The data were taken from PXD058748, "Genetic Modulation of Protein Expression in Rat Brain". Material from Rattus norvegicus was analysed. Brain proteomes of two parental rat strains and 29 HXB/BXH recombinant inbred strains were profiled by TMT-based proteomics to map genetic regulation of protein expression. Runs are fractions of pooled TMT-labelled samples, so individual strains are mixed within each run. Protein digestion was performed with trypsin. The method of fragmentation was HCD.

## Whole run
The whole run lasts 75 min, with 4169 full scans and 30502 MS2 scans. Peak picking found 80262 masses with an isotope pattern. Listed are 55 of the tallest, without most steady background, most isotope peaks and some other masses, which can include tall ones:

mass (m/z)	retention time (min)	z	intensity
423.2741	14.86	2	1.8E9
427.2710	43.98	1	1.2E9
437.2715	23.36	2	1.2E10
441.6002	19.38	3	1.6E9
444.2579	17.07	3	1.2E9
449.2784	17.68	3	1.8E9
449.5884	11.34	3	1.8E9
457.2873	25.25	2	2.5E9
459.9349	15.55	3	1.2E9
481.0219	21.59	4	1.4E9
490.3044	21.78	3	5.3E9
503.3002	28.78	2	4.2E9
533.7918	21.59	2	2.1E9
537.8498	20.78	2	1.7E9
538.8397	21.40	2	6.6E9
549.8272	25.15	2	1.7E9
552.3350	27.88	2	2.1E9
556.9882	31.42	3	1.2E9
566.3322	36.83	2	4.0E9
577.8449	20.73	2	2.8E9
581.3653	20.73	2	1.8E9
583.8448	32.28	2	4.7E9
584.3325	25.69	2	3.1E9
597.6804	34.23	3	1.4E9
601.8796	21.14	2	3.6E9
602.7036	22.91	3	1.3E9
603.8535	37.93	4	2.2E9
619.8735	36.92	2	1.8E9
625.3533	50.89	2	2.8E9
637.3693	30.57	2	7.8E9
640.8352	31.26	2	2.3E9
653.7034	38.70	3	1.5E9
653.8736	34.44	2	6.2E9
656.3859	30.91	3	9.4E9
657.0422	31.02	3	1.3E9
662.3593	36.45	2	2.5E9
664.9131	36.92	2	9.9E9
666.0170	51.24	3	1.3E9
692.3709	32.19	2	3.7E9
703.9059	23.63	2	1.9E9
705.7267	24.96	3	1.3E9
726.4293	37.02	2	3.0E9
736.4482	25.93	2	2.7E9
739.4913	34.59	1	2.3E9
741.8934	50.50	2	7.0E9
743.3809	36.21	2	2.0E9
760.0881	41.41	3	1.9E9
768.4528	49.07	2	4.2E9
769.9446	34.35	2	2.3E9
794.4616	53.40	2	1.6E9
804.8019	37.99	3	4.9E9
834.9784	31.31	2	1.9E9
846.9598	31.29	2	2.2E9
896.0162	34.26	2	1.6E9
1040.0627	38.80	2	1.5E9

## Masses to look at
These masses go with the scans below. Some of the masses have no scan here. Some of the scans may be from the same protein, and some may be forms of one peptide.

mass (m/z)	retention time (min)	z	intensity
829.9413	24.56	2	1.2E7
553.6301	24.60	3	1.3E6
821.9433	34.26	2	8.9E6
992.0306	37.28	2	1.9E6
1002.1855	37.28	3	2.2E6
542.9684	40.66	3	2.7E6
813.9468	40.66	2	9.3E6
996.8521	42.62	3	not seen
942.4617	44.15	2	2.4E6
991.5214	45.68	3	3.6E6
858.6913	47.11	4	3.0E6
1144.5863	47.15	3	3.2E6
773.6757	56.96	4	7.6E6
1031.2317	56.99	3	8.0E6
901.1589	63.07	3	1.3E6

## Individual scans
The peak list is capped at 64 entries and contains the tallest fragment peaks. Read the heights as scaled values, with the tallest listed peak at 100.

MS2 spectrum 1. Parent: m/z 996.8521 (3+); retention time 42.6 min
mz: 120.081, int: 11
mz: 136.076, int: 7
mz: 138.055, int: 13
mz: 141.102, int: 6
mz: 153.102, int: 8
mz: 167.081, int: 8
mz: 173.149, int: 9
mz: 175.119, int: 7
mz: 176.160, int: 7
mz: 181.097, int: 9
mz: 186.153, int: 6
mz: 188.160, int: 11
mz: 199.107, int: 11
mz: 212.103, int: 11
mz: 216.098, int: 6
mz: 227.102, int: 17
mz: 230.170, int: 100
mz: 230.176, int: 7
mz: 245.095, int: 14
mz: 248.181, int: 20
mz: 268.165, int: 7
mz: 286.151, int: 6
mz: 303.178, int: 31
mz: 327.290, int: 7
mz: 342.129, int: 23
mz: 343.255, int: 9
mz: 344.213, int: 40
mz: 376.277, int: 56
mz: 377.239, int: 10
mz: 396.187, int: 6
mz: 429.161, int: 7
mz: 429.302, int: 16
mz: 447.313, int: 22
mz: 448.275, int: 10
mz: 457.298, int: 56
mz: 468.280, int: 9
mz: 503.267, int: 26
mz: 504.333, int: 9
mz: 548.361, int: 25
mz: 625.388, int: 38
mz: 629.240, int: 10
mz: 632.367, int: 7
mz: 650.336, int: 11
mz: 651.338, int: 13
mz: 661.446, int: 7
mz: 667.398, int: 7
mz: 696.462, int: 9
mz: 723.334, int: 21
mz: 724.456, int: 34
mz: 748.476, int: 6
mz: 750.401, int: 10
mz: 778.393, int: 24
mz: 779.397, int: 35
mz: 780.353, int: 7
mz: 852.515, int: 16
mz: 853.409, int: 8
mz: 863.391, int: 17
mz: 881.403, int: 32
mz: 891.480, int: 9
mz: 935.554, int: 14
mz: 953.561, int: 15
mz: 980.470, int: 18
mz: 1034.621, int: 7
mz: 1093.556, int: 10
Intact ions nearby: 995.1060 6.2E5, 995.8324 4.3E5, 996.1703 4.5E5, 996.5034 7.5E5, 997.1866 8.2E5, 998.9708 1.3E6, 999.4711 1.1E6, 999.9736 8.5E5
Possible sequences: {"[+229.1629]-NLPAVQTVAPMPEDSAENM[+15.9949]SITAK[+229.1629]": "50%", "[+229.1629]-NLPAVQTVAPM[+15.9949]PEDSAENMSITAK[+229.1629]": "35%"}
Same sequence; the site is what is uncertain.
From: Neurobeachin (Nbea, A0A8I6AP41)
Peak labels, taking the likeliest candidate:
376.277: y(1)
447.313: y(2)
548.361: y(3)
661.446: y(4)
748.476: y(5)
344.213: b(1)
457.298: b(2)
625.388: b(4)
724.456: b(5)
852.515: b(6)
953.561: b(7)
935.554: b(7)-H2O
1034.621: b(8)-H2O
429.302: a(2)
696.462: a(5)
268.165: internal PAV
342.129: internal PED
429.161: internal PEDS
629.240: internal PEDSAE
230.170: tag ion

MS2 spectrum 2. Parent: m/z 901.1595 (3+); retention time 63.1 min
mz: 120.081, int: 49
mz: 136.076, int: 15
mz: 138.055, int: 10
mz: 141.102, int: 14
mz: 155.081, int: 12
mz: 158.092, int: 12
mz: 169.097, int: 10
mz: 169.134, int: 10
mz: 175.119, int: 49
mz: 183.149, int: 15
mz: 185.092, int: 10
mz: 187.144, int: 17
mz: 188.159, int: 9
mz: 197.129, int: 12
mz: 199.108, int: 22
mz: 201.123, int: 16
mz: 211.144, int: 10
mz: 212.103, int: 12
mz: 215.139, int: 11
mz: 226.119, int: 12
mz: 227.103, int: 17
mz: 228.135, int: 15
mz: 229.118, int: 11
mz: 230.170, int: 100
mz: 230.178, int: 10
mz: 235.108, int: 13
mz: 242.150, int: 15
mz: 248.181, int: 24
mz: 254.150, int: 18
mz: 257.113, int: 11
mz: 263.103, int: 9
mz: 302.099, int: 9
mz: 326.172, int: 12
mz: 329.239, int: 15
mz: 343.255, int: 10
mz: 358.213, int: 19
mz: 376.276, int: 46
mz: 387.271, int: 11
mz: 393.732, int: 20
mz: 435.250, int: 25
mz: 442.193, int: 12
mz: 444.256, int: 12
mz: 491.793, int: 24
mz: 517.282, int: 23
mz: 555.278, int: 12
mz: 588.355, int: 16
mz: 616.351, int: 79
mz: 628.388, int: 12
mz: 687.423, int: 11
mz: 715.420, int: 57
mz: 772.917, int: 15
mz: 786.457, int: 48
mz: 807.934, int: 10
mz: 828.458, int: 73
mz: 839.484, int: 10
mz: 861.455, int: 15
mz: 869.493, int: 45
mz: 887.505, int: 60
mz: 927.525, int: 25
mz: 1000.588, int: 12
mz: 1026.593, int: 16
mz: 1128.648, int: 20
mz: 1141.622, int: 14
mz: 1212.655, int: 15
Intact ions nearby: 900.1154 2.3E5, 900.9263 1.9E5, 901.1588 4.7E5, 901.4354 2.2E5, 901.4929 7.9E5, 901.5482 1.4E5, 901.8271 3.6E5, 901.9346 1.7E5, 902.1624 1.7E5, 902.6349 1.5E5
Possible sequences: {"[+229.1629]-EGTVVATLQVFDADVVPASGELVR": "99%"}
From: Proto-oncogene tyrosine-protein kinase receptor Ret (Ret, G3V9H8)
Peak labels:
175.119: y(1)
387.271: y(3)
828.458: y(8)
927.525: y(9)
1026.593: y(10)
1141.622: y(11)
1212.655: y(12)
517.282: b(3)
616.351: b(4)
715.420: b(5)
786.457: b(6)
887.505: b(7)
1000.588: b(8)
1128.648: b(9)
158.092: y(1)-NH3
869.493: b(7)-H2O
588.355: a(4)
687.423: a(5)
141.102: internal PA-CO
169.097: internal PA
169.134: internal VP-CO
187.144: internal TL-CO
197.129: internal VP
201.123: internal TV
215.139: internal TL
228.135: internal QV
235.108: internal FD-CO
242.150: internal LQ
263.103: internal FD
302.099: internal DAD
442.193: internal PASGE
555.278: internal PASGEL
120.081: imm. F
230.170: tag ion

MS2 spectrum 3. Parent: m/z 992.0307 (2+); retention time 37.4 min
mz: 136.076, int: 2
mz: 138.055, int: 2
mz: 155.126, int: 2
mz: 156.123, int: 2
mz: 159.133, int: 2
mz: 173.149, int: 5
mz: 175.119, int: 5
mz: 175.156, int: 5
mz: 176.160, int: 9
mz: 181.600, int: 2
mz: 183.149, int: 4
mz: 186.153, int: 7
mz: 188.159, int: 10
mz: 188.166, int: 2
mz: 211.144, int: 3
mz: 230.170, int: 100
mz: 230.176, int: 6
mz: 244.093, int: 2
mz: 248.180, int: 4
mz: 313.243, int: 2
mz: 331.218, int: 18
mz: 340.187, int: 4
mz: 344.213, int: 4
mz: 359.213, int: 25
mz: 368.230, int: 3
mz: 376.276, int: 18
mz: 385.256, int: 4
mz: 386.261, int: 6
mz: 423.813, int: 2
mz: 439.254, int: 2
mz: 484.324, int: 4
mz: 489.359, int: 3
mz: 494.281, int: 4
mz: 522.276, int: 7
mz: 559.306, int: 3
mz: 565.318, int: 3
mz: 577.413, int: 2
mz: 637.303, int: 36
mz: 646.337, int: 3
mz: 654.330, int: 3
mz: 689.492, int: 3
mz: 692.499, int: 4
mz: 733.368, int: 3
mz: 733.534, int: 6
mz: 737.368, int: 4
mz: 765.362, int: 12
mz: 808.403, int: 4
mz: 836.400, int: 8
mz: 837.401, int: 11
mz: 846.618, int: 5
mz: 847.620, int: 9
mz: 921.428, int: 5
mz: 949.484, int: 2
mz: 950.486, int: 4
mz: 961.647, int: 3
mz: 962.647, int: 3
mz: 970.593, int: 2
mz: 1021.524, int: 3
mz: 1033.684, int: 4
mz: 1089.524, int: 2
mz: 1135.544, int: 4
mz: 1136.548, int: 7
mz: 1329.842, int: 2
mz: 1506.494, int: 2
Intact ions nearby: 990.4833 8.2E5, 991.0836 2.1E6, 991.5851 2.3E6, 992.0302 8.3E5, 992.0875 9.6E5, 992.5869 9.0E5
Possible sequences: {"[+229.1629]-NTNSSMGPAAPLEVPLR": "90%"}
From: Tudor and KH domain-containing protein (Tdrkh, A6K2Q7)
Peak labels:
175.119: y(1)
385.256: y(3)
484.324: y(4)
344.213: b(1)
559.306: b(3)
646.337: b(4)
733.368: b(5)
921.428: b(7)
1089.524: b(9)
368.230: y(3)-NH3
230.170: tag ion

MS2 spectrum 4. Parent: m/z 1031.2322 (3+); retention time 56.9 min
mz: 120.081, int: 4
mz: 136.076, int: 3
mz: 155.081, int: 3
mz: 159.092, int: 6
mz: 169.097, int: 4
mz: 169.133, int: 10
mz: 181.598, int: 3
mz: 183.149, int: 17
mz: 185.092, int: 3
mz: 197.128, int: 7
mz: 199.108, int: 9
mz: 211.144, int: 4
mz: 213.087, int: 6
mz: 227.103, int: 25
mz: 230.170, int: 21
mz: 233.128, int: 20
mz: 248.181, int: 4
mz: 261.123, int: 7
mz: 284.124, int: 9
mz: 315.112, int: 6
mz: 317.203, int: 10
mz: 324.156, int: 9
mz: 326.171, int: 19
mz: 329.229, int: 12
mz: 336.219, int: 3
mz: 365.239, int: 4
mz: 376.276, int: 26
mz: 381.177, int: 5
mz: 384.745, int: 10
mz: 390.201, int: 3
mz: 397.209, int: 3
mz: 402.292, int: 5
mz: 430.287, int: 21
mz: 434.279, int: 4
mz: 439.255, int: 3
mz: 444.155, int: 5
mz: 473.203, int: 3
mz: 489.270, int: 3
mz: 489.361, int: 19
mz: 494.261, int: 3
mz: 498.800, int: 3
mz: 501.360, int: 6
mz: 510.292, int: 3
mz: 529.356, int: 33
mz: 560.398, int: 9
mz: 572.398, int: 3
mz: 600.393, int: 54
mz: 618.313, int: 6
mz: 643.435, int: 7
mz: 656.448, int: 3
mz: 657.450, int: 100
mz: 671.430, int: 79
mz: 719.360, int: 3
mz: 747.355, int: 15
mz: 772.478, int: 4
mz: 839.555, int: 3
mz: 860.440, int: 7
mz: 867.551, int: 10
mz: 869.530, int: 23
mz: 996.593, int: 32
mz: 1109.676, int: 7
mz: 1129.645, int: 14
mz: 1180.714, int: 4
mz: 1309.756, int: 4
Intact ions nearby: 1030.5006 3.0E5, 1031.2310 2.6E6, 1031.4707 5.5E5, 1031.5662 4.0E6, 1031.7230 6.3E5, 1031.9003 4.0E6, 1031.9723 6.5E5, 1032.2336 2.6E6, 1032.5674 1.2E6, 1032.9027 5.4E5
Possible sequences: {"[+229.1629]-SLVAAPVEIAEC[+57.0215]GPEPIPYPDPALK[+229.1629]": "99%"}
From: Neurobeachin (Nbea, A0A8I6AP41)
Peak labels:
376.276: y(1)
489.361: y(2)
560.398: y(3)
657.450: y(4)
329.229: y(4) 2+
772.478: y(5)
869.530: y(6)
1129.645: y(8)
317.203: b(1)
430.287: b(2)
529.356: b(3)
600.393: b(4)
671.430: b(5)
867.551: b(7)
996.593: b(8)
1109.676: b(9)
1180.714: b(10)
1309.756: b(11)
402.292: a(2)
501.360: a(3)
572.398: a(4)
643.435: a(5)
839.555: a(7)
155.081: internal GP
169.097: internal AP
169.133: internal PV-CO
183.149: internal PI-CO
185.092: internal PD-CO
197.128: internal PV
199.108: internal PE-CO
211.144: internal PI
213.087: internal PD
227.103: internal PE
233.128: internal PY-CO
261.123: internal PY
284.124: internal GPE
315.112: internal C[+57.0215]GP
324.156: internal PEP
326.171: internal PVE
381.177: internal GPEP
397.209: internal APVE
439.255: internal PVEI
444.155: internal EC[+57.0215]GP
473.203: internal PYPD
494.261: internal PDPAL
510.292: internal PVEIA
136.076: imm. Y
230.170: tag ion

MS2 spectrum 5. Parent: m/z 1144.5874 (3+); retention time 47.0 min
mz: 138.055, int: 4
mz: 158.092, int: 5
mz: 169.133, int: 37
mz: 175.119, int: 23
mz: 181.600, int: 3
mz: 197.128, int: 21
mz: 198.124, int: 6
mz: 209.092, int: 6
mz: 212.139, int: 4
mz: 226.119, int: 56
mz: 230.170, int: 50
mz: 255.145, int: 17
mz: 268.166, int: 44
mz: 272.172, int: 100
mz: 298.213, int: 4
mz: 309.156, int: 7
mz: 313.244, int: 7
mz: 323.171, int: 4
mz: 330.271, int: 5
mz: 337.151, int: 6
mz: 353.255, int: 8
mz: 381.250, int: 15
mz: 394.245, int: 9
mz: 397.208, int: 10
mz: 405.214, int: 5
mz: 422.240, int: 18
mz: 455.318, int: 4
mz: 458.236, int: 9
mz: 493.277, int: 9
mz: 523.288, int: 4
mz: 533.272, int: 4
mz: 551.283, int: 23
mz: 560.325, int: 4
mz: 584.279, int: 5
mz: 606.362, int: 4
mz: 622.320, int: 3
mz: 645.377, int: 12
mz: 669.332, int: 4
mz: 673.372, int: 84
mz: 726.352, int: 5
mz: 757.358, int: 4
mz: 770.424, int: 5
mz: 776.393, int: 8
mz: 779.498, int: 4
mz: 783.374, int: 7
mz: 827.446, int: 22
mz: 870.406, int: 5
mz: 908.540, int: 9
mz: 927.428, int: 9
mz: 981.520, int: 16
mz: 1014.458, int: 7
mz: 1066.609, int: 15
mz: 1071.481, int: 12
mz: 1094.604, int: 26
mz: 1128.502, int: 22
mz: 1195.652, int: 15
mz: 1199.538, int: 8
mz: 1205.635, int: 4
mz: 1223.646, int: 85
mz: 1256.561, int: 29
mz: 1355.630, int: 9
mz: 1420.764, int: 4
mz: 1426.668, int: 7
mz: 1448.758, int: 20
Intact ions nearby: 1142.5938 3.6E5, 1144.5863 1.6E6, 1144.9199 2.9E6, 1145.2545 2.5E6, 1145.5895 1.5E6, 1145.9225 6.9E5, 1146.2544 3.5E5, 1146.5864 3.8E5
Possible sequences: {"[+42.0106]-ASDK[+229.1629]PGPGLEPQPVALLAVGAGGSGSGGGAM[+15.9949]GEPR": "90%"}
From: Neurobeachin (Nbea, A0A8I6AP41)
Peak labels:
175.119: y(1)
272.172: y(2)
458.236: y(4)
673.372: b(4)
770.424: b(5)
827.446: b(6)
981.520: b(8)
1094.604: b(9)
1223.646: b(10)
1448.758: b(12)
158.092: y(1)-NH3
255.145: y(2)-NH3
669.332: y(7)-CH4SO
726.352: y(8)-CH4SO
783.374: y(9)-CH4SO
870.406: y(10)-CH4SO
927.428: y(11)-CH4SO
1014.458: y(12)-CH4SO
1071.481: y(13)-CH4SO
1128.502: y(14)-CH4SO
1199.538: y(15)-CH4SO
1256.561: y(16)-CH4SO
1355.630: y(17)-CH4SO
1426.668: y(18)-CH4SO
1205.635: b(10)-H2O
645.377: a(4)
1066.609: a(9)
1195.652: a(10)
1420.764: a(12)
169.133: internal PV-CO
197.128: internal PV
198.124: internal PQ-CO
226.119: internal PQ
268.166: internal PGL
298.213: internal ALL
309.156: internal PGPG
323.171: internal PQP
381.250: internal PVAL
397.208: internal PGLE
422.240: internal PQPV
455.318: internal K[+229.1629]P
493.277: internal PQPVA
551.283: internal PGPGLE
560.325: internal SDK[+229.1629]
606.362: internal PQPVAL
622.320: internal PGLEPQ
230.170: tag ion

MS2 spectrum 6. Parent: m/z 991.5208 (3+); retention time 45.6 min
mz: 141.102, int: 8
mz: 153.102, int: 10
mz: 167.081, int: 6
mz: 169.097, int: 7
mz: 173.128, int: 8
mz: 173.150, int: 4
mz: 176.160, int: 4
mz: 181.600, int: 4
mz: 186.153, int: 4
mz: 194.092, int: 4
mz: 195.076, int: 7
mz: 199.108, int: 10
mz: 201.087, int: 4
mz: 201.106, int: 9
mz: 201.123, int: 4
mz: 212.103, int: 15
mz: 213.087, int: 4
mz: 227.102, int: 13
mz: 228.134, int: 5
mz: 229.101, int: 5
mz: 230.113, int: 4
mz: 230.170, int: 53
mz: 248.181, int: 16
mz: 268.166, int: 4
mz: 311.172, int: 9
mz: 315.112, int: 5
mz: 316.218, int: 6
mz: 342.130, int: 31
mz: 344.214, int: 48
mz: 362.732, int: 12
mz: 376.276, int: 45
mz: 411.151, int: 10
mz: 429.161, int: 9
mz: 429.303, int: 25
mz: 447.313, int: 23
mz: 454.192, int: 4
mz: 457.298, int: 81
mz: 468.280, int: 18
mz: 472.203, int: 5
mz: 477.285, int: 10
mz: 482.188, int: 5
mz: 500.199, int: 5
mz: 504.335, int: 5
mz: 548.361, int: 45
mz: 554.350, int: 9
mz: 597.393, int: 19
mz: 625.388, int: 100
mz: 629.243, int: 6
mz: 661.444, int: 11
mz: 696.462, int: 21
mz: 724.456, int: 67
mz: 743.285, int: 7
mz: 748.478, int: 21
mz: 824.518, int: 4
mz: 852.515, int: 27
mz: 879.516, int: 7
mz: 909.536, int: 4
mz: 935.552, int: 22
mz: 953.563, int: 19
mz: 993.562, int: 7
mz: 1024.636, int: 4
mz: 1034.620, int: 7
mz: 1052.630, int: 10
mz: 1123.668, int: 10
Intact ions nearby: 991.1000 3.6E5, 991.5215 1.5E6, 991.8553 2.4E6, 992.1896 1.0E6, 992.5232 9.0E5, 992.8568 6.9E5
Possible sequences: {"[+229.1629]-NLPAVQTVAPMPEDSAENMSITAK[+229.1629]": "99%"}
From: Neurobeachin (Nbea, A0A8I6AP41)
Peak labels:
376.276: y(1)
447.313: y(2)
548.361: y(3)
661.444: y(4)
748.478: y(5)
879.516: y(6)
993.562: y(7)
344.214: b(1)
457.298: b(2)
554.350: b(3)
625.388: b(4)
724.456: b(5)
852.515: b(6)
953.563: b(7)
1052.630: b(8)
1123.668: b(9)
935.552: b(7)-H2O
1034.620: b(8)-H2O
316.218: a(1)
429.303: a(2)
597.393: a(4)
696.462: a(5)
824.518: a(6)
1024.636: a(8)
141.102: internal PA-CO
169.097: internal PA
173.128: internal TV-CO
199.108: internal PE-CO
201.087: internal AE
201.106: internal PM-CO
201.123: internal TV
212.103: internal QT-H2O
227.102: internal PE
228.134: internal VQ
229.101: internal PM
230.113: internal QT
268.166: internal PAV
342.130: internal PED
429.161: internal PEDS
500.199: internal PEDSA
629.243: internal PEDSAE
230.170: tag ion

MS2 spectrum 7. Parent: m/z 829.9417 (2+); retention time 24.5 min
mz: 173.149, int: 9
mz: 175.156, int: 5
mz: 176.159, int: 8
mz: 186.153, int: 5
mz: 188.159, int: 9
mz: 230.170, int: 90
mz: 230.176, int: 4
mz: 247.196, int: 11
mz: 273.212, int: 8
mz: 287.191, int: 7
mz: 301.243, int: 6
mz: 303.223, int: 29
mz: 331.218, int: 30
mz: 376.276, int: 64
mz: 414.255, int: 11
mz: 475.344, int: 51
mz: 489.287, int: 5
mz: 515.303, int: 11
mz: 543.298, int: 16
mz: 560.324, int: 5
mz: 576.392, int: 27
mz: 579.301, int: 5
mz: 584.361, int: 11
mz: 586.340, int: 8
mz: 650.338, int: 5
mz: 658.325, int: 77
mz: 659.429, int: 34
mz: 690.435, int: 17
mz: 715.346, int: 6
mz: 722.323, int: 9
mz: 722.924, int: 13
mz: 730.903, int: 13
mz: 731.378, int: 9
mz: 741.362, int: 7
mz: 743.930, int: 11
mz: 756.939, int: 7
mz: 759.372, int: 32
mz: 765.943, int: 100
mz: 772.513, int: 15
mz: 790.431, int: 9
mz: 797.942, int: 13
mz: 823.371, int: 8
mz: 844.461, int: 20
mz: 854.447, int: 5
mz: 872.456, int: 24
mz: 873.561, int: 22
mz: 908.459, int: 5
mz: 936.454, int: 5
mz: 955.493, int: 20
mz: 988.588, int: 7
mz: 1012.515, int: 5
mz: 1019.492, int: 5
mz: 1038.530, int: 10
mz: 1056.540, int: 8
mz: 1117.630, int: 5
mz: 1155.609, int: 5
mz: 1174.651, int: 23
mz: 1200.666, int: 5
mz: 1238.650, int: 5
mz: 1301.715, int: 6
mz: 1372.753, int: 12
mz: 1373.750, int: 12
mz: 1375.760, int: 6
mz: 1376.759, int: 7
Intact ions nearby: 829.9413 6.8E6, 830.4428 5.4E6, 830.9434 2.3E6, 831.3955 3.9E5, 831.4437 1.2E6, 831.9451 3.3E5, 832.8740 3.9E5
Possible sequences: {"[+229.1629]-TM[+15.9949]EDTLM[+15.9949]TVK[+229.1629]": "99%"}
From: Arfaptin-2 (Arfip2, Q6AY65)
Peak labels:
376.276: y(1)
475.344: y(2)
576.392: y(3)
331.218: b(1)
722.323: b(4)
823.371: b(5)
936.454: b(6)
659.429: y(4)-CH4SO
772.513: y(5)-CH4SO
873.561: y(6)-CH4SO
988.588: y(7)-CH4SO
1117.630: y(8)-CH4SO
414.255: b(2)-CH4SO
543.298: b(3)-CH4SO
658.325: b(4)-CH4SO
759.372: b(5)-CH4SO
872.456: b(6)-CH4SO
1019.492: b(7)-CH4SO
303.223: a(1)
579.301: a(3)
908.459: a(6)
797.942: p-CH4SO 2+
230.170: tag ion

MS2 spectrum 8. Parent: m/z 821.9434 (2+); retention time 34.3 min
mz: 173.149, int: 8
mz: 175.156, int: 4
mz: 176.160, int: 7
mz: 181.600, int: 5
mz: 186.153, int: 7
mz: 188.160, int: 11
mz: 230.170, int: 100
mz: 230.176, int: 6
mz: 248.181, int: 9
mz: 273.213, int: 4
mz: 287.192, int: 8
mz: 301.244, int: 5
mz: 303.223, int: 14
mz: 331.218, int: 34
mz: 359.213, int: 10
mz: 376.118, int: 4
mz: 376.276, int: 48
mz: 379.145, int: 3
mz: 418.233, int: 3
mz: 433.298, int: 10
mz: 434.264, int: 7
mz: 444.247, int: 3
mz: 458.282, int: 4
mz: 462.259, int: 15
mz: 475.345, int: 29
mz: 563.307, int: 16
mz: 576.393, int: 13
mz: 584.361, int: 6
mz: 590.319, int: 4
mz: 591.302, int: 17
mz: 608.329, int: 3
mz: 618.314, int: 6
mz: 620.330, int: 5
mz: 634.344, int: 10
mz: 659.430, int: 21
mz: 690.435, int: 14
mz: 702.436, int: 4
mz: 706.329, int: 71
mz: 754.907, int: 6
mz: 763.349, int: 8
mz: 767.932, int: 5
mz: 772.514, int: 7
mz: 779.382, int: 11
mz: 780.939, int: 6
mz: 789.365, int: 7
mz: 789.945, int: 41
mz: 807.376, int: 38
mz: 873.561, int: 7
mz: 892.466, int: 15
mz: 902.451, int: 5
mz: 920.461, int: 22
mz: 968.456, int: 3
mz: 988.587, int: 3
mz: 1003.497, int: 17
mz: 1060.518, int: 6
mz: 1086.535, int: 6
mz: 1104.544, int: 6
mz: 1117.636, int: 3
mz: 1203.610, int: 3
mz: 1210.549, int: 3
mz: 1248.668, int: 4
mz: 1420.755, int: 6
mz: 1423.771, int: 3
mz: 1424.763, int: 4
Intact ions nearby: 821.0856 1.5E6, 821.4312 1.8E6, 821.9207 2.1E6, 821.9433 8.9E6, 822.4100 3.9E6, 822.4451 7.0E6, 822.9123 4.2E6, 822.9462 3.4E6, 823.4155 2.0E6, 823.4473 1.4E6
Relative to scan 7, this peptide measures about 16.00 Da lighter. The peaks in common include that scan's b(1), y(1), y(2) and y(3). Moved by the same mass: scan 7's b(4) to 706.329, b(5) to 807.376, b(6) to 920.461.
Possible sequences: {"[+229.1629]-TMEDTLM[+15.9949]TVK[+229.1629]": "99%"}
From: Arfaptin-2 (Arfip2, Q6AY65)
Peak labels:
376.276: y(1)
475.345: y(2)
576.393: y(3)
331.218: b(1)
462.259: b(2)
591.302: b(3)
706.329: b(4)
807.376: b(5)
920.461: b(6)
659.430: y(4)-CH4SO
772.514: y(5)-CH4SO
873.561: y(6)-CH4SO
988.587: y(7)-CH4SO
1117.636: y(8)-CH4SO
1248.668: y(9)-CH4SO
444.247: b(2)-H2O
789.365: b(5)-H2O
902.451: b(6)-H2O
1003.497: b(7)-CH4SO
1104.544: b(8)-CH4SO
1203.610: b(9)-CH4SO
303.223: a(1)
434.264: a(2)
563.307: a(3)
779.382: a(5)
892.466: a(6)
789.945: p-CH4SO 2+
376.118: internal MED
230.170: tag ion

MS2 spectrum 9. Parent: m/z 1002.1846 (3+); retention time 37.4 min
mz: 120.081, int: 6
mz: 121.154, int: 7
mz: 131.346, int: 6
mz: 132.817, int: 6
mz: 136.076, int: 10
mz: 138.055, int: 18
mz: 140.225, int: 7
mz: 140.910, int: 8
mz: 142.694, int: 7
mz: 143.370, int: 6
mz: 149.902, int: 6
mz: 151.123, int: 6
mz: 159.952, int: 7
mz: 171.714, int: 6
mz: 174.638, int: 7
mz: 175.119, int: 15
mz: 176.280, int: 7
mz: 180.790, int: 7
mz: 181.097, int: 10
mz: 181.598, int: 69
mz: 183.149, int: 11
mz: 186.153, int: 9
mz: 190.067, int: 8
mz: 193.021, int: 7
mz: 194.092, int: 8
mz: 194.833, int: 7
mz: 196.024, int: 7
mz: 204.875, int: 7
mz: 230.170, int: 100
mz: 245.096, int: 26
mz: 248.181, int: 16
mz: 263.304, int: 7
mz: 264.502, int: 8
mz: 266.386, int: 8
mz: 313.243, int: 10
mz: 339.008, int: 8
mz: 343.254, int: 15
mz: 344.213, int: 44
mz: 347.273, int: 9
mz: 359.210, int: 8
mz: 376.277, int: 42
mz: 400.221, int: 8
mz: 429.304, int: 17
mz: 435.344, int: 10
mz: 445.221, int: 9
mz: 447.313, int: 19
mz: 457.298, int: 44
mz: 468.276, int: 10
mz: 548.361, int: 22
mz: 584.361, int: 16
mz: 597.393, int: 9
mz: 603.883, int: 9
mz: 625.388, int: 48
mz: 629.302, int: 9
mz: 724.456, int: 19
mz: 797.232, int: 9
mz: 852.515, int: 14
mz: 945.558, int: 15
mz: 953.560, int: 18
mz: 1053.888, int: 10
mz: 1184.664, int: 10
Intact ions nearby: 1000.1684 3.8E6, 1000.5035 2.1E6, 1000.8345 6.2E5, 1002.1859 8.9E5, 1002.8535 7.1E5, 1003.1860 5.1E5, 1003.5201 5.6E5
Compared with scan 6, the neutral mass is about 31.99 Da heavier. Recurring here: scan 6's b(2), b(4), b(5), b(6), b(7), y(1), y(2) and y(3).
Possible sequences: {"[+229.1629]-NLPAVQTVAPM[+15.9949]PEDSAENM[+15.9949]SITAK[+229.1629]": "90%"}
From: Neurobeachin (Nbea, A0A8I6AP41)
Peak labels:
376.277: y(1)
447.313: y(2)
548.361: y(3)
344.213: b(1)
457.298: b(2)
625.388: b(4)
724.456: b(5)
852.515: b(6)
953.560: b(7)
945.558: y(7)-CH4SO
429.304: a(2)
597.393: a(4)
400.221: internal AVQT
230.170: tag ion

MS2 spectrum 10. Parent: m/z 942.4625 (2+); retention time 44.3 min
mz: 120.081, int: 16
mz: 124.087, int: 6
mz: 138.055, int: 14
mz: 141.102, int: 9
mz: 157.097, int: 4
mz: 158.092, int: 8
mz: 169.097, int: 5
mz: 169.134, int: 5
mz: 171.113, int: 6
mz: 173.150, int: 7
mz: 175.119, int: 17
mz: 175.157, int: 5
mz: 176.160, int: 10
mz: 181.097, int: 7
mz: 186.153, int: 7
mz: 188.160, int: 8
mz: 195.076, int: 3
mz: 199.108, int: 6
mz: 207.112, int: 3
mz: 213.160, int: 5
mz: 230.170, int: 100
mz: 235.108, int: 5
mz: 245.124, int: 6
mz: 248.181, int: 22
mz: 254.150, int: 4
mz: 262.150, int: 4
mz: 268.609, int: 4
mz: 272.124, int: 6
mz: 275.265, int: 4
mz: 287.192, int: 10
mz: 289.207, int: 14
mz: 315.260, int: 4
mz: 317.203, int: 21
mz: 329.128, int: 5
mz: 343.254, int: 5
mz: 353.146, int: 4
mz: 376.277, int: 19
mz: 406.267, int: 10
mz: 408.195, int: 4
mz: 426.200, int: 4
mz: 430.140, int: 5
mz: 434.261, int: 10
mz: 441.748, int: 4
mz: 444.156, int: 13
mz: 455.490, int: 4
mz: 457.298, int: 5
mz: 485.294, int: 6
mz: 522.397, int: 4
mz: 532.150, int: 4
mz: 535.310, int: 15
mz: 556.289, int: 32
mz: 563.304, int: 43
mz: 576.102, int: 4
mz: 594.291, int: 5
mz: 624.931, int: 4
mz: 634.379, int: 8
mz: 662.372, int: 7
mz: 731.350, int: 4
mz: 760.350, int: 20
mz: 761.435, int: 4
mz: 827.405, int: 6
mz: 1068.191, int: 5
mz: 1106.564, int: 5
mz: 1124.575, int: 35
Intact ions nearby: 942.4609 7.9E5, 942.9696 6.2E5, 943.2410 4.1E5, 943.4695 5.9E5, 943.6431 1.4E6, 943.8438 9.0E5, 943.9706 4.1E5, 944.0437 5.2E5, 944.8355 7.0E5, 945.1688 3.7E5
Possible sequences: {"[+229.1629]-SPAC[+57.0215]DPTVGVDFFSR": "99%"}
From: small monomeric GTPase (Rab39a, D3ZZP2)
Peak labels:
175.119: y(1)
262.150: y(2)
556.289: y(4)
827.405: y(7)
1124.575: y(10)
317.203: b(1)
485.294: b(3)
760.350: b(5)
158.092: y(1)-NH3
245.124: y(2)-NH3
1106.564: y(10)-H2O
289.207: a(1)
457.298: a(3)
272.124: internal GVD
329.128: internal PAC[+57.0215]
444.156: internal PAC[+57.0215]D
120.081: imm. F
230.170: tag ion

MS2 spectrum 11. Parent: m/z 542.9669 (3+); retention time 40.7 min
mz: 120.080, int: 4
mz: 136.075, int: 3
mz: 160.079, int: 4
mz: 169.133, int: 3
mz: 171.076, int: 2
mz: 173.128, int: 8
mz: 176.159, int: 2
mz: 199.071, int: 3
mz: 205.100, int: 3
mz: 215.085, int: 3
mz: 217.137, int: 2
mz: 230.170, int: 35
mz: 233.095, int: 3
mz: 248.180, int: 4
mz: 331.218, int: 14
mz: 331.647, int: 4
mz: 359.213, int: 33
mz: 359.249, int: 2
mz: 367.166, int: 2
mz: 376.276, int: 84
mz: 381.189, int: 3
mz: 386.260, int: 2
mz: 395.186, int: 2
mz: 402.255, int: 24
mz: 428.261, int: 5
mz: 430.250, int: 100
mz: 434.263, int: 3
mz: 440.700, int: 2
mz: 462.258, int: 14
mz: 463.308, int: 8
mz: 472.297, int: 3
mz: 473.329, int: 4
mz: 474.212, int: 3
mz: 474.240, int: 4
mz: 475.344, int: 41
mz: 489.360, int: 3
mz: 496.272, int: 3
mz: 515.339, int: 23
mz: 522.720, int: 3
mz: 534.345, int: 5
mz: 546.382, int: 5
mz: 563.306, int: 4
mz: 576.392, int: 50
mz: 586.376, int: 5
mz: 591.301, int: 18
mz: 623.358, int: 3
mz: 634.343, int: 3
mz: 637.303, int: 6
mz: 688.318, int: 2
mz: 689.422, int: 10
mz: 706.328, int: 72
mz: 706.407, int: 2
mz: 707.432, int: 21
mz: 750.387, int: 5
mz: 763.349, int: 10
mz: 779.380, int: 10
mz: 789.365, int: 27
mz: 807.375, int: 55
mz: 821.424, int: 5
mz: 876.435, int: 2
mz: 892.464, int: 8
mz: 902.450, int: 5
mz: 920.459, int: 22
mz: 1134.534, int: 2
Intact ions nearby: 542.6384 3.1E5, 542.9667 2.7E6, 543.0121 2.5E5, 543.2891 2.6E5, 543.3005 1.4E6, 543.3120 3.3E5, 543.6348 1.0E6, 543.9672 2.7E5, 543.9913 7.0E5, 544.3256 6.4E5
Relative to scan 8, the neutral mass is about 15.99 Da lighter. Recurring here: scan 8's b(2), b(3), b(4), b(5), b(6), y(1), y(2) and y(3).
Possible sequences: {"[+229.1629]-TMEDTLMTVK[+229.1629]": "99%"}
From: Arfaptin-2 (Arfip2, Q6AY65)
Peak labels:
376.276: y(1)
475.344: y(2)
576.392: y(3)
707.432: y(4)
331.218: b(1)
462.258: b(2)
591.301: b(3)
706.328: b(4)
807.375: b(5)
920.459: b(6)
359.249: y(1)-NH3
689.422: y(4)-H2O
688.318: b(4)-H2O
789.365: b(5)-H2O
902.450: b(6)-H2O
1134.534: b(8)-H2O
434.263: a(2)
563.306: a(3)
779.380: a(5)
892.464: a(6)
205.100: internal MT-CO
215.085: internal MT-H2O
233.095: internal MT
230.170: tag ion

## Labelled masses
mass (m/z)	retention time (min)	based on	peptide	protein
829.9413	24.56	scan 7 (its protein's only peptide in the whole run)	[+229.1629]-TM[+15.9949]EDTLM[+15.9949]TVK[+229.1629]	Arfip2 (rests on one peptide)
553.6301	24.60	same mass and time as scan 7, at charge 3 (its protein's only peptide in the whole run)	[+229.1629]-TM[+15.9949]EDTLM[+15.9949]TVK[+229.1629]	Arfip2 (rests on one peptide)
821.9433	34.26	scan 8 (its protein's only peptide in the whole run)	[+229.1629]-TMEDTLM[+15.9949]TVK[+229.1629]	Arfip2 (rests on one peptide)
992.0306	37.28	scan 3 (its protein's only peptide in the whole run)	[+229.1629]-NTNSSMGPAAPLEVPLR	Tdrkh (rests on one peptide)
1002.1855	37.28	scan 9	[+229.1629]-NLPAVQTVAPM[+15.9949]PEDSAENM[+15.9949]SITAK[+229.1629]	Nbea
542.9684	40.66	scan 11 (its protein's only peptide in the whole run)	[+229.1629]-TMEDTLMTVK[+229.1629]	Arfip2 (rests on one peptide)
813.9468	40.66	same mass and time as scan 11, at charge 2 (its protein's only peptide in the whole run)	[+229.1629]-TMEDTLMTVK[+229.1629]	Arfip2 (rests on one peptide)
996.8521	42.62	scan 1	[+229.1629]-NLPAVQTVAPMPEDSAENM[+15.9949]SITAK[+229.1629] (site uncertain)	Nbea
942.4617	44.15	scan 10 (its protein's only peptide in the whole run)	[+229.1629]-SPAC[+57.0215]DPTVGVDFFSR	Rab39a (rests on one peptide)
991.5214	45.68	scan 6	[+229.1629]-NLPAVQTVAPMPEDSAENMSITAK[+229.1629]	Nbea
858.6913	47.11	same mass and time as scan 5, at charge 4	[+42.0106]-ASDK[+229.1629]PGPGLEPQPVALLAVGAGGSGSGGGAM[+15.9949]GEPR	Nbea
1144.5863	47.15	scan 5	[+42.0106]-ASDK[+229.1629]PGPGLEPQPVALLAVGAGGSGSGGGAM[+15.9949]GEPR	Nbea
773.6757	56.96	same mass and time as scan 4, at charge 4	[+229.1629]-SLVAAPVEIAEC[+57.0215]GPEPIPYPDPALK[+229.1629]	Nbea
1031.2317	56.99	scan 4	[+229.1629]-SLVAAPVEIAEC[+57.0215]GPEPIPYPDPALK[+229.1629]	Nbea
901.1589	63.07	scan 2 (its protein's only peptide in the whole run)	[+229.1629]-EGTVVATLQVFDADVVPASGELVR	Ret (rests on one peptide)

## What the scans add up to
- Scans 1, 4, 5, 6 and 9: 3 peptides of Neurobeachin (Nbea, A0A8I6AP41). These scans cover residues 2-36, 1738-1762 and 1853-1876 of its 2956 residues.